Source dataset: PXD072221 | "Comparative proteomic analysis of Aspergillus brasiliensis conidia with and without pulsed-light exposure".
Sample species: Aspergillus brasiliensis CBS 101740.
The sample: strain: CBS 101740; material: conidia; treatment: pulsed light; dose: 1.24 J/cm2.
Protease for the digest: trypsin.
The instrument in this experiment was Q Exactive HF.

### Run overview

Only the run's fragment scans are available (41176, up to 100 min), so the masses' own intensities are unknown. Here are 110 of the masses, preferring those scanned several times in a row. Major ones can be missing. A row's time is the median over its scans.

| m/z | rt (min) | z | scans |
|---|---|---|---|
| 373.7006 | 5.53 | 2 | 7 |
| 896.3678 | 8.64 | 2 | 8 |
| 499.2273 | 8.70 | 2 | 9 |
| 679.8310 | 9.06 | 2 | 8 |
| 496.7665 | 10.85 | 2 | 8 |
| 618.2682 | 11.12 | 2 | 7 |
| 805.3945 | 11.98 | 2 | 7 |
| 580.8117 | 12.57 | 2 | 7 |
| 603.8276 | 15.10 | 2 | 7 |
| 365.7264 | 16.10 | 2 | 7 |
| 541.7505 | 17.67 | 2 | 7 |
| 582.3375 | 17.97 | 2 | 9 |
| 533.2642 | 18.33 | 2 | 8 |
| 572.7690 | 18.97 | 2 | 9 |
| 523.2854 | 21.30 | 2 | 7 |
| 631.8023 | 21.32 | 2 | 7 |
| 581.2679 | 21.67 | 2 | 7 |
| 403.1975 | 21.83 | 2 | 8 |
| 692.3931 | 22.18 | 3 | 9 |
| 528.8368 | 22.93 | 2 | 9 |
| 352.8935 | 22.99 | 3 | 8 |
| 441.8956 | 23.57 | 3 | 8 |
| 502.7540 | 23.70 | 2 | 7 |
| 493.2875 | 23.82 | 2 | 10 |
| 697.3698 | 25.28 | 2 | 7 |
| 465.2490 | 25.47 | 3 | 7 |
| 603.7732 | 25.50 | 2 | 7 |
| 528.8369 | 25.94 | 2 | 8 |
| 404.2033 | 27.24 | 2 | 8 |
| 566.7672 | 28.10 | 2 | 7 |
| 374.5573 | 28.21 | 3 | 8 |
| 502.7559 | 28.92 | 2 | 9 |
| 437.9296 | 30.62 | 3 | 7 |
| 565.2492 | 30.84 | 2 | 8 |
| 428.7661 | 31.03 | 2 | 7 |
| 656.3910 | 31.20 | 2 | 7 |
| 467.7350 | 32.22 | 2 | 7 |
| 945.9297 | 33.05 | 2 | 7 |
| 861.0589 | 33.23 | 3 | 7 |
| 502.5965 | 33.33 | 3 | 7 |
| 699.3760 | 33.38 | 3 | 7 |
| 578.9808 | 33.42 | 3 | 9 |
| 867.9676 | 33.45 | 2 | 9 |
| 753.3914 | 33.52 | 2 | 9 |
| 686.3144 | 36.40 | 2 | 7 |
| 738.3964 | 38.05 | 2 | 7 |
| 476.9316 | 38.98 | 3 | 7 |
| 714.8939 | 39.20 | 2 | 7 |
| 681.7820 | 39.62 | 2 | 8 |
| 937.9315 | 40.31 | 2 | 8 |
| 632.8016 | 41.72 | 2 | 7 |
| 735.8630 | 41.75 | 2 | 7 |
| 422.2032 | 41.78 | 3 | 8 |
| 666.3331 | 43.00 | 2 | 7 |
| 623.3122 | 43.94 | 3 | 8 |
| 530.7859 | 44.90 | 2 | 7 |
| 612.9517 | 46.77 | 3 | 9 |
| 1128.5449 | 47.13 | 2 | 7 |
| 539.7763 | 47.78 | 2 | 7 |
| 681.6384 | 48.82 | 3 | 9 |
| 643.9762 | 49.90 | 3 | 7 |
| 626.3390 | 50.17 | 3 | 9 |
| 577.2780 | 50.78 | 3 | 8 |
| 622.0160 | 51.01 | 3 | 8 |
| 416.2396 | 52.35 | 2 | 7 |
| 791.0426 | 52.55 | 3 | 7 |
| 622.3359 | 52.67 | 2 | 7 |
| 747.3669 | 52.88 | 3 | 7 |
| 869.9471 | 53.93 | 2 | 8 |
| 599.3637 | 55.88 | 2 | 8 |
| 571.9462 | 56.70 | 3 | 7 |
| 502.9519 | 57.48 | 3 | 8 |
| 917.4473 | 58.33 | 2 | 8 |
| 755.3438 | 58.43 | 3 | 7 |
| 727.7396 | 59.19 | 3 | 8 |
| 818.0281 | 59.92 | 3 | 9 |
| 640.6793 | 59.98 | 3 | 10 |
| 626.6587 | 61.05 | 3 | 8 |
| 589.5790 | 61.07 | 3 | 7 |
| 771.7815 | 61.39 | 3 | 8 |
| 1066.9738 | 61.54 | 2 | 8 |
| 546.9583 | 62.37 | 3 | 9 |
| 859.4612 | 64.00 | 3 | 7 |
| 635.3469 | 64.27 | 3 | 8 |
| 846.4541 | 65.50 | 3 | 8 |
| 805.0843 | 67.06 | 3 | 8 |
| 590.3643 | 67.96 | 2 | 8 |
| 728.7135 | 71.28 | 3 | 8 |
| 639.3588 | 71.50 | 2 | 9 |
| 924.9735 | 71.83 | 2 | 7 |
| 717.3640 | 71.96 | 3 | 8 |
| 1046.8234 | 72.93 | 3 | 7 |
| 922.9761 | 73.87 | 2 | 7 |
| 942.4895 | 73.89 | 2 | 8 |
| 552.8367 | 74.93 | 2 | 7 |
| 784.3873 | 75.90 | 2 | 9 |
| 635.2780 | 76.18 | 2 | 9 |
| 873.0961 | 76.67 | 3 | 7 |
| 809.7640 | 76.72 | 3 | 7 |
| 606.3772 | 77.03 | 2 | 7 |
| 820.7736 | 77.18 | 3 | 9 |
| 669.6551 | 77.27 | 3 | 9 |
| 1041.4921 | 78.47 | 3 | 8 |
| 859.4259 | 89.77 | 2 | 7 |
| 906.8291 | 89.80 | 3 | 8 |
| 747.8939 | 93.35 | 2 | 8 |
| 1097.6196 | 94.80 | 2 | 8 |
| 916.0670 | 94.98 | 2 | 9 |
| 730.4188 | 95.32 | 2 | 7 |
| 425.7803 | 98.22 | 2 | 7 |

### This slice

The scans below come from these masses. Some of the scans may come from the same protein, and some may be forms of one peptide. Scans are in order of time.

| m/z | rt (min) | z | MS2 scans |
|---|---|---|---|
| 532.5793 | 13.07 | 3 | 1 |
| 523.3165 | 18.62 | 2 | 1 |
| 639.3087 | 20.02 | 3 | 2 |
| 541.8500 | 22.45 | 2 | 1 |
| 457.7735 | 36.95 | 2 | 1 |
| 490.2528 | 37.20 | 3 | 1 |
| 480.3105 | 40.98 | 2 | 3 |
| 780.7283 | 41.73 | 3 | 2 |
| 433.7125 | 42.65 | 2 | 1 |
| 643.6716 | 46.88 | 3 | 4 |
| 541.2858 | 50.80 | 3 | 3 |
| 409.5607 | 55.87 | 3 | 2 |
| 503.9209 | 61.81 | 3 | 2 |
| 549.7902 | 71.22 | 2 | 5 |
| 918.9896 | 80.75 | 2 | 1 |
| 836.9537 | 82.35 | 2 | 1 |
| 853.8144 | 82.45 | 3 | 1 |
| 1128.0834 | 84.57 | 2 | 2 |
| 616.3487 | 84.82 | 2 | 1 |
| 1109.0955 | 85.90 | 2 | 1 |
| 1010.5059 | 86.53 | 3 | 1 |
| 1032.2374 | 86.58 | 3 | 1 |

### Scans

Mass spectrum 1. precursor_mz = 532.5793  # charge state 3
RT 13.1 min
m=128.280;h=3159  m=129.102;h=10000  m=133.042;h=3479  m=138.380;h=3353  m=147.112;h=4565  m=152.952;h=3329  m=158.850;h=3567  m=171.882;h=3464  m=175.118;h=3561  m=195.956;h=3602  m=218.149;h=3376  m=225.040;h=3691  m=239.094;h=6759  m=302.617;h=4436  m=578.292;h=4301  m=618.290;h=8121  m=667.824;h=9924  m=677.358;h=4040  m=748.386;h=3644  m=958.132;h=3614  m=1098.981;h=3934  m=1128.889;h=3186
Ion assignments: none made
Possible identities: not identified

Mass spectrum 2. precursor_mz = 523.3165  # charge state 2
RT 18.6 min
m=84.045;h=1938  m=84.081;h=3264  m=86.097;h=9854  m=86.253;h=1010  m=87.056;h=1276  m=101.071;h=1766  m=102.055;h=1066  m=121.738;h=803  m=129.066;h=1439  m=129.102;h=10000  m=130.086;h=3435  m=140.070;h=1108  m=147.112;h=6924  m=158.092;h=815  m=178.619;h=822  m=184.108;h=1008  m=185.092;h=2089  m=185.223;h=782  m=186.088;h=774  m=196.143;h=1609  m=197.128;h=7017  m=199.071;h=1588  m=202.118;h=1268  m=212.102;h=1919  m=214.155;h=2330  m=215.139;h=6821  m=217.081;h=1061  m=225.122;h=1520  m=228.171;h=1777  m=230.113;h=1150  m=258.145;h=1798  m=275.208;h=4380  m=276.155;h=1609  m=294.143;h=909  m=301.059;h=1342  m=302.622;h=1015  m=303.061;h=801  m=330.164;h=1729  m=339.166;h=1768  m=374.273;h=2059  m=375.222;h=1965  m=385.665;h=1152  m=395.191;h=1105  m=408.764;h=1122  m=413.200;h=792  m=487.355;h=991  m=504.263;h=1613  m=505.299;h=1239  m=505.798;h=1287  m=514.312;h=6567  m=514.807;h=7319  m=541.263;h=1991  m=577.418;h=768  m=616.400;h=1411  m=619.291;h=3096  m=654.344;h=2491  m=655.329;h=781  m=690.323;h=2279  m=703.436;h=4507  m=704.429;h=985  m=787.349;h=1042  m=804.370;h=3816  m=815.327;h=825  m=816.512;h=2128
Ion assignments: 147.112: y_1 | 275.208: y_2 | 374.273: y_3 | 487.355: y_4 | 616.400: y_5 | 703.436: y_6 | 816.512: y_7 | 408.764: y_7^2+ | 230.113: b_2 | 129.102: y_1-H2O | 130.086: y_1-NH3 | 212.102: b_2-H2O | 413.200: b_4-NH3 | 541.263: b_5-H2O | 654.344: b_6-H2O | 655.329: b_6-NH3 | 101.071: a_1 | 202.118: a_2 | 514.312: precursor-H2O^2+ | 514.807: precursor-NH3^2+ | 197.128: int TL-H2O | 199.071: int SE-H2O | 215.139: int TL | 217.081: int SE | 228.171: int VK | 330.164: int LSE | 84.045: immonium E-H2O | 84.081: immonium K-NH3 | 86.097: immonium L/I | 102.055: immonium E
Possible identities:
1) QTLSEIVKK | 99%
Protein: Peptidase M24 domain-containing protein (ASPBRDRAFT_210969, A0A1L9U6A5)
Probably co-isolated: ELNADEVEK (2+, m/z 523.75): 276.155: y_2 | 375.222: y_3 | 504.263: y_4 | 619.291: y_5 | 804.370: y_7

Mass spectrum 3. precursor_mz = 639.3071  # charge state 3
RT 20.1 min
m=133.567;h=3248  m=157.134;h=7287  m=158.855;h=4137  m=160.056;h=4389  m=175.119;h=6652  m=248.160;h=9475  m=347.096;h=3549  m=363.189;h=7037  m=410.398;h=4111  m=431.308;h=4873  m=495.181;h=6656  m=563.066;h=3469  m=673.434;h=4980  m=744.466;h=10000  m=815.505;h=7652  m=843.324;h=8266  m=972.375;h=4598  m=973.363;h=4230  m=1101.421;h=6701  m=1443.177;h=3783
Ion assignments: 175.119: y_1 | 431.308: y_3 | 673.434: y_5 | 744.466: y_6 | 815.505: y_7 | 495.181: b_4 | 843.324: b_7 | 972.375: b_8 | 1101.421: b_9
Possible identities:
1) [Acetyl]-ADEHYNAEEAAEIKKR | 99%
Protein: 40S ribosomal protein S15 (ASPBRDRAFT_55120, A0A1L9UJL8)

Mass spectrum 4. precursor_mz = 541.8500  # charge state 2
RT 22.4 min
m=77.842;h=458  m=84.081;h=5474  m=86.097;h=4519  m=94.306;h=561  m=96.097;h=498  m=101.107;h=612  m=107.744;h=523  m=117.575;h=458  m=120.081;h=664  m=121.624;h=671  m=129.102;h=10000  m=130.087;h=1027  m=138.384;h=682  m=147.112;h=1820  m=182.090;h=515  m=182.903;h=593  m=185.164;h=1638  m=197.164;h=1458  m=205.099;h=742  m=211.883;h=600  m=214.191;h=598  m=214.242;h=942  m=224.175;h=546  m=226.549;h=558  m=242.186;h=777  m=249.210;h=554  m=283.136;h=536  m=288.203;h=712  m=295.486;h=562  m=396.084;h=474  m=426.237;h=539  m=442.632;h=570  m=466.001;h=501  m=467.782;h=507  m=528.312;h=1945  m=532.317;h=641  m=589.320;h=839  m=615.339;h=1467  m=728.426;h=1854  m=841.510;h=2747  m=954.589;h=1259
Ion assignments: 147.112: y_1 | 528.312: y_6 | 615.339: y_7 | 728.426: y_8 | 841.510: y_9 | 954.589: y_10 | 242.186: b_2 | 129.102: y_1-H2O | 130.087: y_1-NH3 | 224.175: b_2-H2O | 101.107: a_1 | 214.191: a_2 | 283.136: int PGAG | 84.081: immonium K-NH3 | 86.097: immonium L/I
Possible identities:
1) KIILSPGAGVK | 99%
Protein: Peptidase M24 domain-containing protein (ASPBRDRAFT_210969, A0A1L9U6A5)

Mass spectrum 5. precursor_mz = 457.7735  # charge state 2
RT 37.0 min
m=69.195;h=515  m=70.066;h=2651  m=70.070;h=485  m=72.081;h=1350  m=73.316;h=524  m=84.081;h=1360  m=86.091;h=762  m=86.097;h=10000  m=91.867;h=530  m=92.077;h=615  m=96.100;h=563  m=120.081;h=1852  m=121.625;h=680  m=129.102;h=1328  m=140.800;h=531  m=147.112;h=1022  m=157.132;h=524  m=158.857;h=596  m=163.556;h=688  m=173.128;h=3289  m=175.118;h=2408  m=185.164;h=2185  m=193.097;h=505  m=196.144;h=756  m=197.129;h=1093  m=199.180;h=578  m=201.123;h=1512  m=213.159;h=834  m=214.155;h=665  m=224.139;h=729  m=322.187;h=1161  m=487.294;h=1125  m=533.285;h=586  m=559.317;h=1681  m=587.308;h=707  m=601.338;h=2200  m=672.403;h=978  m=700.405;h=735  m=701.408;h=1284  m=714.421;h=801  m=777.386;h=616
Ion assignments: 175.118: y_1 | 487.294: y_5 | 601.338: y_6 | 714.421: y_7 | 201.123: b_2 | 173.128: a_2 | 86.097: immonium L/I
Possible identities:
1) SLINAGLAR | 95%
Protein: S-adenosylmethionine synthase (ASPBRDRAFT_41640, A0A1L9UQK8)

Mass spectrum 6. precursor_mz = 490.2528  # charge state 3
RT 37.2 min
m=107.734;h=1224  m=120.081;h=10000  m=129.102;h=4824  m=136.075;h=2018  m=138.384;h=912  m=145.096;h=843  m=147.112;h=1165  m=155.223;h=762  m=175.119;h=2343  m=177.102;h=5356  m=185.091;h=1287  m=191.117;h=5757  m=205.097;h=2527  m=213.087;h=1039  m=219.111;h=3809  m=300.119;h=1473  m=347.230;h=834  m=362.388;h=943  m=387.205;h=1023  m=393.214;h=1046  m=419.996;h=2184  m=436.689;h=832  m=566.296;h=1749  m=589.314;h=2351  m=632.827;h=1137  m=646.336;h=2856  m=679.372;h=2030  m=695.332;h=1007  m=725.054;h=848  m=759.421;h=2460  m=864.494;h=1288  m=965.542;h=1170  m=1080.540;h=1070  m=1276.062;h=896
Ion assignments: 175.119: y_1 | 566.296: y_4 | 679.372: y_5 | 864.494: y_7 | 965.542: y_8 | 589.314: y_10^2+ | 393.214: y_10^3+ | 632.827: y_11^2+ | 205.097: b_2 | 177.102: a_2 | 185.091: int SP | 213.087: int PD | 300.119: int SPD | 120.081: immonium F | 136.075: immonium Y
Possible identities:
1) GFSPDTGKIEVYR | 99%
Protein: Pyruvate carboxylase (ASPBRDRAFT_127560, A0A1L9UI34)

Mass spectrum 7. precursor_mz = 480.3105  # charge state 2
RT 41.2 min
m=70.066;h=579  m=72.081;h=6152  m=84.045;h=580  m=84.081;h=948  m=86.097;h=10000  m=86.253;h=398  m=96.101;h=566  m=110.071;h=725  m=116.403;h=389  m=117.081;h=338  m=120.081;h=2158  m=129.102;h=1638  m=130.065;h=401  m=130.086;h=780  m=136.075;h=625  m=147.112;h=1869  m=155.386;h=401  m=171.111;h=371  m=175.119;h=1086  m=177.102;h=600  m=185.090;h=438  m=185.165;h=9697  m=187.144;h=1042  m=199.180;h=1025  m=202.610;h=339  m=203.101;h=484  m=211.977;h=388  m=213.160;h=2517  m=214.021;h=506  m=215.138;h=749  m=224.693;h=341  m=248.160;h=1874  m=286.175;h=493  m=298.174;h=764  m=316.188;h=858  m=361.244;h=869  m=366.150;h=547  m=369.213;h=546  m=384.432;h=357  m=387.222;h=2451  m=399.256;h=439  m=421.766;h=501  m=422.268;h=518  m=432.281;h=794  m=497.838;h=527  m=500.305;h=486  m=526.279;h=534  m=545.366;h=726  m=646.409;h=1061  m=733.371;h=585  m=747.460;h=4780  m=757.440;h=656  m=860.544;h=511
Ion assignments: 147.112: y_1 | 248.160: y_2 | 361.244: y_3 | 432.281: y_4 | 545.366: y_5 | 646.409: y_6 | 747.460: y_7 | 860.544: y_8 | 213.160: b_2 | 129.102: y_1-H2O | 130.086: y_1-NH3 | 421.766: y_8-H2O^2+ | 185.165: a_2 | 185.090: int TT-H2O | 187.144: int LT-CO | 203.101: int TT | 215.138: int LT | 286.175: int TLA | 298.174: int LTT-H2O | 316.188: int LTT | 387.222: int TTLA | 399.256: int TLAI | 72.081: immonium V | 84.081: immonium K-NH3 | 86.097: immonium L/I | 422.268: y_8-H2O^2+ 13C
Possible identities:
1) VLTTLAITK | 99%
Protein: Peptidase M24 domain-containing protein (ASPBRDRAFT_210969, A0A1L9U6A5)

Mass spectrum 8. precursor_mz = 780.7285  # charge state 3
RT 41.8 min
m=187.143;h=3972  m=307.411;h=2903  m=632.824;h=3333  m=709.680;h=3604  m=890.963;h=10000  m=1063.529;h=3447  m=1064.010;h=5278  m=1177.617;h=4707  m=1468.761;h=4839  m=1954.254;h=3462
Ion assignments: 1177.617: y_10 | 632.824: y_11^2+ | 1468.761: y_13 | 890.963: y_16^2+ | 1063.529: y_19^2+ | 187.143: a_2
Possible identities:
1) ITTEDPSKGFSPDTGKIEVYR | 90%
Protein: Pyruvate carboxylase (ASPBRDRAFT_127560, A0A1L9UI34)

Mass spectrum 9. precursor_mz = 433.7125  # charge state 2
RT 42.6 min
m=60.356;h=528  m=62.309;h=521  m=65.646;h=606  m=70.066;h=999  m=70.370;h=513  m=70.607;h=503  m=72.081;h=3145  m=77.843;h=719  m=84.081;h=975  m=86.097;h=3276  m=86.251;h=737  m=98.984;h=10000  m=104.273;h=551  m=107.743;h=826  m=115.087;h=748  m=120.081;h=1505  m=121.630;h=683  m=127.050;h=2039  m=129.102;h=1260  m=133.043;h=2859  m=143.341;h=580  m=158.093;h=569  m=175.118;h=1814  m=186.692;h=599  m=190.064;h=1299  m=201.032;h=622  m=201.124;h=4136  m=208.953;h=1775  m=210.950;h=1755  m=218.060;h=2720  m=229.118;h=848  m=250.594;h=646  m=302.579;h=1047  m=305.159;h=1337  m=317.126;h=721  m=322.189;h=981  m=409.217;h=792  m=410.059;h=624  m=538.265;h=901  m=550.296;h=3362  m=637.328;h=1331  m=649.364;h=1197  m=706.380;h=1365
Ion assignments: 175.118: y_1 | 322.189: y_2 | 550.296: y_4 | 649.364: y_5 | 706.380: y_6 | 218.060: b_2 | 317.126: b_3 | 158.093: y_1-NH3 | 305.159: y_2-NH3 | 133.043: a_1 | 190.064: a_2 | 201.124: int DI-CO | 229.118: int DI | 72.081: immonium V | 86.097: immonium L/I | 120.081: immonium F
Possible identities:
1) C[Carbamidomethyl]GVDIFR | 99%
Protein: Pyruvate carboxylase (ASPBRDRAFT_127560, A0A1L9UI34)

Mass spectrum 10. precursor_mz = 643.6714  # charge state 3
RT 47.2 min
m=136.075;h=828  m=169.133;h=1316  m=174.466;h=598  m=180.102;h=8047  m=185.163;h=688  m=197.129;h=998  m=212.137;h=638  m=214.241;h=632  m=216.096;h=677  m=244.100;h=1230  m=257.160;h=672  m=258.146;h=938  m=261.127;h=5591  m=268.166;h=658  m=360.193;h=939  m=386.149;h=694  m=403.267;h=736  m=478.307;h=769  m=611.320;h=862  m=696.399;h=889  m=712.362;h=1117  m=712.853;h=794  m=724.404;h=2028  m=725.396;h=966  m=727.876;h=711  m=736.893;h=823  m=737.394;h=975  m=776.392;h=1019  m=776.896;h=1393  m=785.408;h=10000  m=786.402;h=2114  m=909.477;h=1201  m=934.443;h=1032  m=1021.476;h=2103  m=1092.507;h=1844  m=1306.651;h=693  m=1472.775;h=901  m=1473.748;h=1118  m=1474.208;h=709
Ion assignments: 403.267: y_3 | 776.392: y_6 | 934.443: y_8 | 1021.476: y_9 | 1092.507: y_10 | 1472.775: y_14 | 736.893: y_14^2+ | 785.408: y_15^2+ | 261.127: b_2 | 360.193: b_3 | 611.320: b_6 | 724.404: b_7 | 257.160: y_2-H2O | 258.146: y_2-NH3 | 727.876: y_14-H2O^2+ | 776.896: y_15-NH3^2+ | 197.129: b_2-CH4SO | 216.096: int ASG | 268.166: int PGL | 737.394: y_14^2+ 13C
Possible identities:
1) LM[Oxidation]VPPGLLASGTDEEKQK | 99%
Protein: Peptidase M24 domain-containing protein (ASPBRDRAFT_210969, A0A1L9U6A5)

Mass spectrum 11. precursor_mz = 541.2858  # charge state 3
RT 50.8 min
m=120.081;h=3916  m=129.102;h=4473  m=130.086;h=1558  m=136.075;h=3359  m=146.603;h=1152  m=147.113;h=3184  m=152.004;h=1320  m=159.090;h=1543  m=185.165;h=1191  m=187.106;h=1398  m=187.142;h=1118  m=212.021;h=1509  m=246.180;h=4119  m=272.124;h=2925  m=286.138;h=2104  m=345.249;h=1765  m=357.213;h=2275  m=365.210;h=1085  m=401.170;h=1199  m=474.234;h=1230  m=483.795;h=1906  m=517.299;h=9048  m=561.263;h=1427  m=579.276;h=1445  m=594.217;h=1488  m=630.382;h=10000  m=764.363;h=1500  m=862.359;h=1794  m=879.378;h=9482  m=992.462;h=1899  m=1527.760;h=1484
Ion assignments: 147.113: y_1 | 246.180: y_2 | 345.249: y_3 | 517.299: y_5 | 630.382: y_6 | 579.276: b_5 | 764.363: b_7 | 879.378: b_8 | 992.462: b_9 | 129.102: y_1-H2O | 130.086: y_1-NH3 | 474.234: b_4-H2O | 561.263: b_5-H2O | 862.359: b_8-NH3 | 272.124: int GDV | 286.138: int LGD | 136.075: immonium Y
Possible identities:
1) KAYESANDLLGDVVK | 99%
Protein: Pyruvate carboxylase (ASPBRDRAFT_127560, A0A1L9UI34)

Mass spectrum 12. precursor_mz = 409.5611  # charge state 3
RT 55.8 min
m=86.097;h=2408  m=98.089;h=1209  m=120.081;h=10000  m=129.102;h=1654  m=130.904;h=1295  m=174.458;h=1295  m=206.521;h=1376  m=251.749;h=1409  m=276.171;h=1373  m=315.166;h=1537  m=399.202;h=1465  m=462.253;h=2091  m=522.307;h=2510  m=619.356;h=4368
Ion assignments: 522.307: y_4 | 619.356: y_5 | 276.171: b_2 | 86.097: immonium L/I | 120.081: immonium F
Possible identities:
1) KFGQFPFSLR | 90%
Protein: Peptidase M24 domain-containing protein (ASPBRDRAFT_210969, A0A1L9U6A5)

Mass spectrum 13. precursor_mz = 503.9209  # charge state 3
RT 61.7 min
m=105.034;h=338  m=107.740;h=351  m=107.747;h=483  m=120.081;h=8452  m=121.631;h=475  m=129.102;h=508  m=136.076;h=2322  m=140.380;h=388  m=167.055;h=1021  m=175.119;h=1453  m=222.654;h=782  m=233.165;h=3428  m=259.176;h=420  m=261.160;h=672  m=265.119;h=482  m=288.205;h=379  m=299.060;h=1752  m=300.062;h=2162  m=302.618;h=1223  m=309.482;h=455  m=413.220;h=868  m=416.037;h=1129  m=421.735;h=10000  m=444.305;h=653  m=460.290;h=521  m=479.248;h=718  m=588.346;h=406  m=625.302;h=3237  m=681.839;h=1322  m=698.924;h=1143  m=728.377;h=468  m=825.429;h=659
Ion assignments: 175.119: y_1 | 288.205: y_2 | 444.305: y_3 | 222.654: y_3^2+ | 421.735: y_6^2+ | 479.248: y_7^2+ | 625.302: y_9^2+ | 681.839: y_10^2+ | 261.160: b_2 | 728.377: y_5-NH3 | 825.429: y_6-NH3 | 413.220: y_6-NH3^2+ | 233.165: a_2 | 120.081: immonium F | 136.076: immonium Y
Possible identities:
1) FLYEDPWDRLR | 99%
Protein: Pyruvate carboxylase (ASPBRDRAFT_127560, A0A1L9UI34)

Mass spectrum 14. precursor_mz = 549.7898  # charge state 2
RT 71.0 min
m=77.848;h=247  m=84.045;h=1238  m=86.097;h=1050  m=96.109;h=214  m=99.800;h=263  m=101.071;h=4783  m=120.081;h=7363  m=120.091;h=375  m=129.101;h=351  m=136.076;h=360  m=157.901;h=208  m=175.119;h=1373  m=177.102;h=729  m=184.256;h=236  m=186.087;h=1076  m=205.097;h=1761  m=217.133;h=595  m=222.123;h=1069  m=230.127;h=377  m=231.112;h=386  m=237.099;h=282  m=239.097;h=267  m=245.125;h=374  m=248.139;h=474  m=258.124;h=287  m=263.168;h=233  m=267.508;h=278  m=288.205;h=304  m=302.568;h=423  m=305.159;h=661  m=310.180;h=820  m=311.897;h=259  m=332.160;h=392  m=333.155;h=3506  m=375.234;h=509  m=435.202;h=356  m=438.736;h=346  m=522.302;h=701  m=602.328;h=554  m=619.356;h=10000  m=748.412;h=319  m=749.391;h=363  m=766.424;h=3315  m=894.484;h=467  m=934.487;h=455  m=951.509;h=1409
Ion assignments: 175.119: y_1 | 288.205: y_2 | 375.234: y_3 | 522.302: y_4 | 619.356: y_5 | 310.180: y_5^2+ | 766.424: y_6 | 894.484: y_7 | 951.509: y_8 | 205.097: b_2 | 333.155: b_3 | 602.328: y_5-NH3 | 748.412: y_6-H2O | 749.391: y_6-NH3 | 438.736: y_7-H2O^2+ | 934.487: y_8-NH3 | 177.102: a_2 | 305.159: a_3 | 186.087: int GQ | 332.160: int PFS | 84.045: immonium Q-NH3 | 86.097: immonium L/I | 101.071: immonium Q | 120.081: immonium F
Possible identities:
1) FGQFPFSLR | 99%
Protein: Peptidase M24 domain-containing protein (ASPBRDRAFT_210969, A0A1L9U6A5)

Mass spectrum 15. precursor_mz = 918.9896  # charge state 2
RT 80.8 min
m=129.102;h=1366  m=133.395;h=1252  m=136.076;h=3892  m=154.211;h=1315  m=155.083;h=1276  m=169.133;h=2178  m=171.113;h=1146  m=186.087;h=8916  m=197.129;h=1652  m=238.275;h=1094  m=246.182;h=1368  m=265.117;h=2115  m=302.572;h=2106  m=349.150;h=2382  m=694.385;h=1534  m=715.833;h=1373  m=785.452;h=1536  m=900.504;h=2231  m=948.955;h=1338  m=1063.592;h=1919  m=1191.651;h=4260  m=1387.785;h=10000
Ion assignments: 246.182: y_2 | 1063.592: y_9 | 1191.651: y_11 | 1387.785: y_13 | 694.385: y_13^2+ | 186.087: b_2 | 349.150: b_3 | 129.102: y_1-H2O | 169.133: int PV-CO | 197.129: int PV | 265.117: int YT | 136.076: immonium Y
Possible identities:
1) GQYTPVGAYLAIDEIVK | 90%
Protein: Pyruvate carboxylase (ASPBRDRAFT_127560, A0A1L9UI34)

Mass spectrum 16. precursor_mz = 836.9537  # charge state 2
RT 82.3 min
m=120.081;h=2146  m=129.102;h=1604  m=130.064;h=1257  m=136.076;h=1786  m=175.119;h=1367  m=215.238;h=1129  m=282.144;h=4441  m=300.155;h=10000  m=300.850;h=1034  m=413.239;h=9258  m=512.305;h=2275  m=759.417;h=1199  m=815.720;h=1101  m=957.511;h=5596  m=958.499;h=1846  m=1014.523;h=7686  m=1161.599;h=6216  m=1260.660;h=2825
Ion assignments: 175.119: y_1 | 759.417: y_9 | 957.511: y_11 | 1014.523: y_12 | 1161.599: y_13 | 1260.660: y_14 | 300.155: b_3 | 413.239: b_4 | 512.305: b_5 | 282.144: b_3-H2O | 120.081: immonium F
Possible identities:
1) [Acetyl]-ASVIVFGPTGAVGSAAAR | 90%
Protein: NmrA-like domain-containing protein (ASPBRDRAFT_59801, A0A1L9U402)

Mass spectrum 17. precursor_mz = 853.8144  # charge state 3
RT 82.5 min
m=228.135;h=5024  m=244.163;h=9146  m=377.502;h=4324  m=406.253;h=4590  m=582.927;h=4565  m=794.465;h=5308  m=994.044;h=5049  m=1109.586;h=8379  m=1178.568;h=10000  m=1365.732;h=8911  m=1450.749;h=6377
Ion assignments: 244.163: y_2 | 794.465: y_8 | 1365.732: y_13 | 994.044: y_19^2+
Possible identities:
1) LGTTVTPAQVILAWSQVGGHSVIPK | 60%
Protein: D-xylose reductase [NAD(P)H] (ASPBRDRAFT_141363, A0A1L9V0P7), if the peptide is right

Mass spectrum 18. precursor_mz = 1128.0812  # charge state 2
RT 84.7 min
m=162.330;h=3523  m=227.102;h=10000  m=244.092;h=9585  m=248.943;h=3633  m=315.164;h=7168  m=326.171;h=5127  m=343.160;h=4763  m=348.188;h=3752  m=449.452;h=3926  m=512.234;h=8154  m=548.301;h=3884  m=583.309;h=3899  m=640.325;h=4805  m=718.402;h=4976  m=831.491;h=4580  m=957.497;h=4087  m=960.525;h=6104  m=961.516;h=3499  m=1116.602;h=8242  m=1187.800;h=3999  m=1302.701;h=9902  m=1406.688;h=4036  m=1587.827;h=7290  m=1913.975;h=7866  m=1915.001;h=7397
Ion assignments: 348.188: y_4 | 548.301: y_6 | 718.402: y_8 | 831.491: y_9 | 960.525: y_10 | 1302.701: y_13 | 1587.827: y_16 | 244.092: b_3 | 343.160: b_4 | 315.164: a_4 | 326.171: int VPE | 512.234: int PEVGE
Possible identities:
1) GEGVPEVGEVWGVELGLSLGSGK | 90%
Protein: Peptidase M24 domain-containing protein (ASPBRDRAFT_210969, A0A1L9U6A5)

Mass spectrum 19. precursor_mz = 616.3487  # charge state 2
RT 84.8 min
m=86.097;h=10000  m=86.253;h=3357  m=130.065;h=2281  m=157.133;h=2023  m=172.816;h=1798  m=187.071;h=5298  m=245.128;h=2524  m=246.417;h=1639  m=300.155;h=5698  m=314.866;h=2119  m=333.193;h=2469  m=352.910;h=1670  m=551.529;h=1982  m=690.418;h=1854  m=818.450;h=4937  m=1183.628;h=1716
Ion assignments: 333.193: y_2 | 818.450: y_6 | 187.071: b_2 | 300.155: b_3 | 245.128: int PF | 86.097: immonium L/I
Possible identities:
1) DALLPFIQWK as its M+1 isotope | 85%
Protein: Uncharacterized protein (ASPBRDRAFT_283711, A0A1L9UD82)

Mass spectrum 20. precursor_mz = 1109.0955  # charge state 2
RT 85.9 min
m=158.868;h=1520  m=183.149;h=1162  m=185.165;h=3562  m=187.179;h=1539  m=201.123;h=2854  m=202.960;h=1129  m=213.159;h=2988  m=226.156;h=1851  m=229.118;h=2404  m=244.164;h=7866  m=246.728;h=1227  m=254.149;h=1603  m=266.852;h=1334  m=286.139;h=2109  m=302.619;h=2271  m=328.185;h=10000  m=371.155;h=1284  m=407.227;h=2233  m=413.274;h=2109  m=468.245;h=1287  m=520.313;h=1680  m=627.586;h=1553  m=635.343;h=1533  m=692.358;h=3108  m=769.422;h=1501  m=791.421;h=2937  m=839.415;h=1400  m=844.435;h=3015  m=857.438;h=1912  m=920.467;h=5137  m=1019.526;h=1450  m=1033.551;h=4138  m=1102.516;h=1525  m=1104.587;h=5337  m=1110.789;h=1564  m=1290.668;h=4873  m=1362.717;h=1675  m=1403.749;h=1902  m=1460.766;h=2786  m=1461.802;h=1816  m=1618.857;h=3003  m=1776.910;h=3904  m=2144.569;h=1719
Ion assignments: 244.164: y_2 | 407.227: y_3 | 520.313: y_4 | 635.343: y_5 | 692.358: y_6 | 791.421: y_7 | 920.467: y_8 | 1033.551: y_9 | 1104.587: y_10 | 1290.668: y_11 | 1403.749: y_12 | 1460.766: y_13 | 1776.910: y_17 | 213.159: b_2 | 328.185: b_3 | 226.156: y_2-H2O | 185.165: a_2 | 201.123: int LD-CO | 229.118: int LD | 286.139: int DIG
Possible identities:
1) VLDIGTGTGLWAIEVGDLYPK | 99%
Protein: S-adenosyl-L-methionine-dependent methyltransferase (ASPBRDRAFT_37182, A0A1L9V227)

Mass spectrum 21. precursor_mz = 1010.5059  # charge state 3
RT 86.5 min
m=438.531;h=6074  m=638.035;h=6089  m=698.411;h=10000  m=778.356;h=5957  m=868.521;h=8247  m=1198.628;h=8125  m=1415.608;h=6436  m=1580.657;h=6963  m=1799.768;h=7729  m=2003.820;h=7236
Ion assignments: 698.411: y_6 | 868.521: y_8 | 1198.628: y_11
Possible identities:
1) EVTVTEVDENEAVDSLVNESGLPEILAR as its M+2 isotope | 55%
Protein: NmrA-like domain-containing protein (ASPBRDRAFT_59801, A0A1L9U402), if the peptide is right

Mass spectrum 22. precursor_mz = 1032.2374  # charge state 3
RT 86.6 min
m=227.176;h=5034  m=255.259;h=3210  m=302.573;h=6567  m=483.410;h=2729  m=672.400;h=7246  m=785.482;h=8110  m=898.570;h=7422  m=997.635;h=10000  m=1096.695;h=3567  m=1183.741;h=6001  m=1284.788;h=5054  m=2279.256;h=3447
Ion assignments: 672.400: y_6 | 785.482: y_7 | 898.570: y_8 | 997.635: y_9 | 1096.695: y_10 | 1183.741: y_11 | 1284.788: y_12 | 227.176: b_2
Possible identities:
1) ILVDLAQQQDKEVGDGTTSVVLIAAELLR | 90%
Protein: T-complex protein 1 subunit alpha (ASPBRDRAFT_200508, A0A1L9U5E9)

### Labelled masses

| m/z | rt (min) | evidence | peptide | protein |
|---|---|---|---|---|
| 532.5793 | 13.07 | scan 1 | no label | - |
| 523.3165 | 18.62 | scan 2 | QTLSEIVKK | Peptidase M24 domain-containing protein (A0A1L9U6A5) |
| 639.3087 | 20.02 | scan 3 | [Acetyl]-ADEHYNAEEAAEIKKR | 40S ribosomal protein S15 (A0A1L9UJL8) |
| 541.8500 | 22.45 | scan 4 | KIILSPGAGVK | Peptidase M24 domain-containing protein (A0A1L9U6A5) |
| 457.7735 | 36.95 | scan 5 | SLINAGLAR | S-adenosylmethionine synthase (A0A1L9UQK8) |
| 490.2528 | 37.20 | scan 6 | GFSPDTGKIEVYR | Pyruvate carboxylase (A0A1L9UI34) |
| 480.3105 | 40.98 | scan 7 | VLTTLAITK | Peptidase M24 domain-containing protein (A0A1L9U6A5) |
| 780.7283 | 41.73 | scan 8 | ITTEDPSKGFSPDTGKIEVYR | Pyruvate carboxylase (A0A1L9UI34) |
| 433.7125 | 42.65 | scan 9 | C[Carbamidomethyl]GVDIFR | Pyruvate carboxylase (A0A1L9UI34) |
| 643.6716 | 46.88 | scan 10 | LM[Oxidation]VPPGLLASGTDEEKQK | Peptidase M24 domain-containing protein (A0A1L9U6A5) |
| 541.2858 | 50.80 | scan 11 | KAYESANDLLGDVVK | Pyruvate carboxylase (A0A1L9UI34) |
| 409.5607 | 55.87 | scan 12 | KFGQFPFSLR | Peptidase M24 domain-containing protein (A0A1L9U6A5) |
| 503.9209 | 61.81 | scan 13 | FLYEDPWDRLR | Pyruvate carboxylase (A0A1L9UI34) |
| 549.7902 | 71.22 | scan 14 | FGQFPFSLR | Peptidase M24 domain-containing protein (A0A1L9U6A5) |
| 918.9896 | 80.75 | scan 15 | GQYTPVGAYLAIDEIVK | Pyruvate carboxylase (A0A1L9UI34) |
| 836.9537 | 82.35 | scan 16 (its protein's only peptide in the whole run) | [Acetyl]-ASVIVFGPTGAVGSAAAR | NmrA-like domain-containing protein (A0A1L9U402) (rests on one peptide) |
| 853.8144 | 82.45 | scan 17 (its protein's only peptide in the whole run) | LGTTVTPAQVILAWSQVGGHSVIPK (uncertain) | D-xylose reductase [NAD(P)H] (A0A1L9V0P7), if the peptide is right (rests on one peptide) |
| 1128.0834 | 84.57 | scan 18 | GEGVPEVGEVWGVELGLSLGSGK | Peptidase M24 domain-containing protein (A0A1L9U6A5) |
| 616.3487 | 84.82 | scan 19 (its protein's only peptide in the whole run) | DALLPFIQWK as its M+1 isotope | Uncharacterized protein (A0A1L9UD82) (rests on one peptide) |
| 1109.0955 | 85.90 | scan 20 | VLDIGTGTGLWAIEVGDLYPK | S-adenosyl-L-methionine-dependent methyltransferase (A0A1L9V227) |
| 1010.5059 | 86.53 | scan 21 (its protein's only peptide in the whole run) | EVTVTEVDENEAVDSLVNESGLPEILAR as its M+2 isotope (uncertain) | NmrA-like domain-containing protein (A0A1L9U402), if the peptide is right (rests on one peptide) |
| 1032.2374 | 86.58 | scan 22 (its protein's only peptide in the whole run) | ILVDLAQQQDKEVGDGTTSVVLIAAELLR | T-complex protein 1 subunit alpha (A0A1L9U5E9) (rests on one peptide) |

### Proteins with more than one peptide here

- Scans 2, 4, 7, 10, 12, 14 and 18: 7 peptides of Peptidase M24 domain-containing protein (ASPBRDRAFT_210969, A0A1L9U6A5). These scans cover residues 161-178, 224-257, 284-301 and 339-347 of its 406 residues.
- Scans 6, 8, 9, 11, 13 and 15: 6 peptides of Pyruvate carboxylase (ASPBRDRAFT_127560, A0A1L9UI34). These scans cover residues 94-110, 384-404, 633-643, 684-690 and 904-918 of its 1192 residues.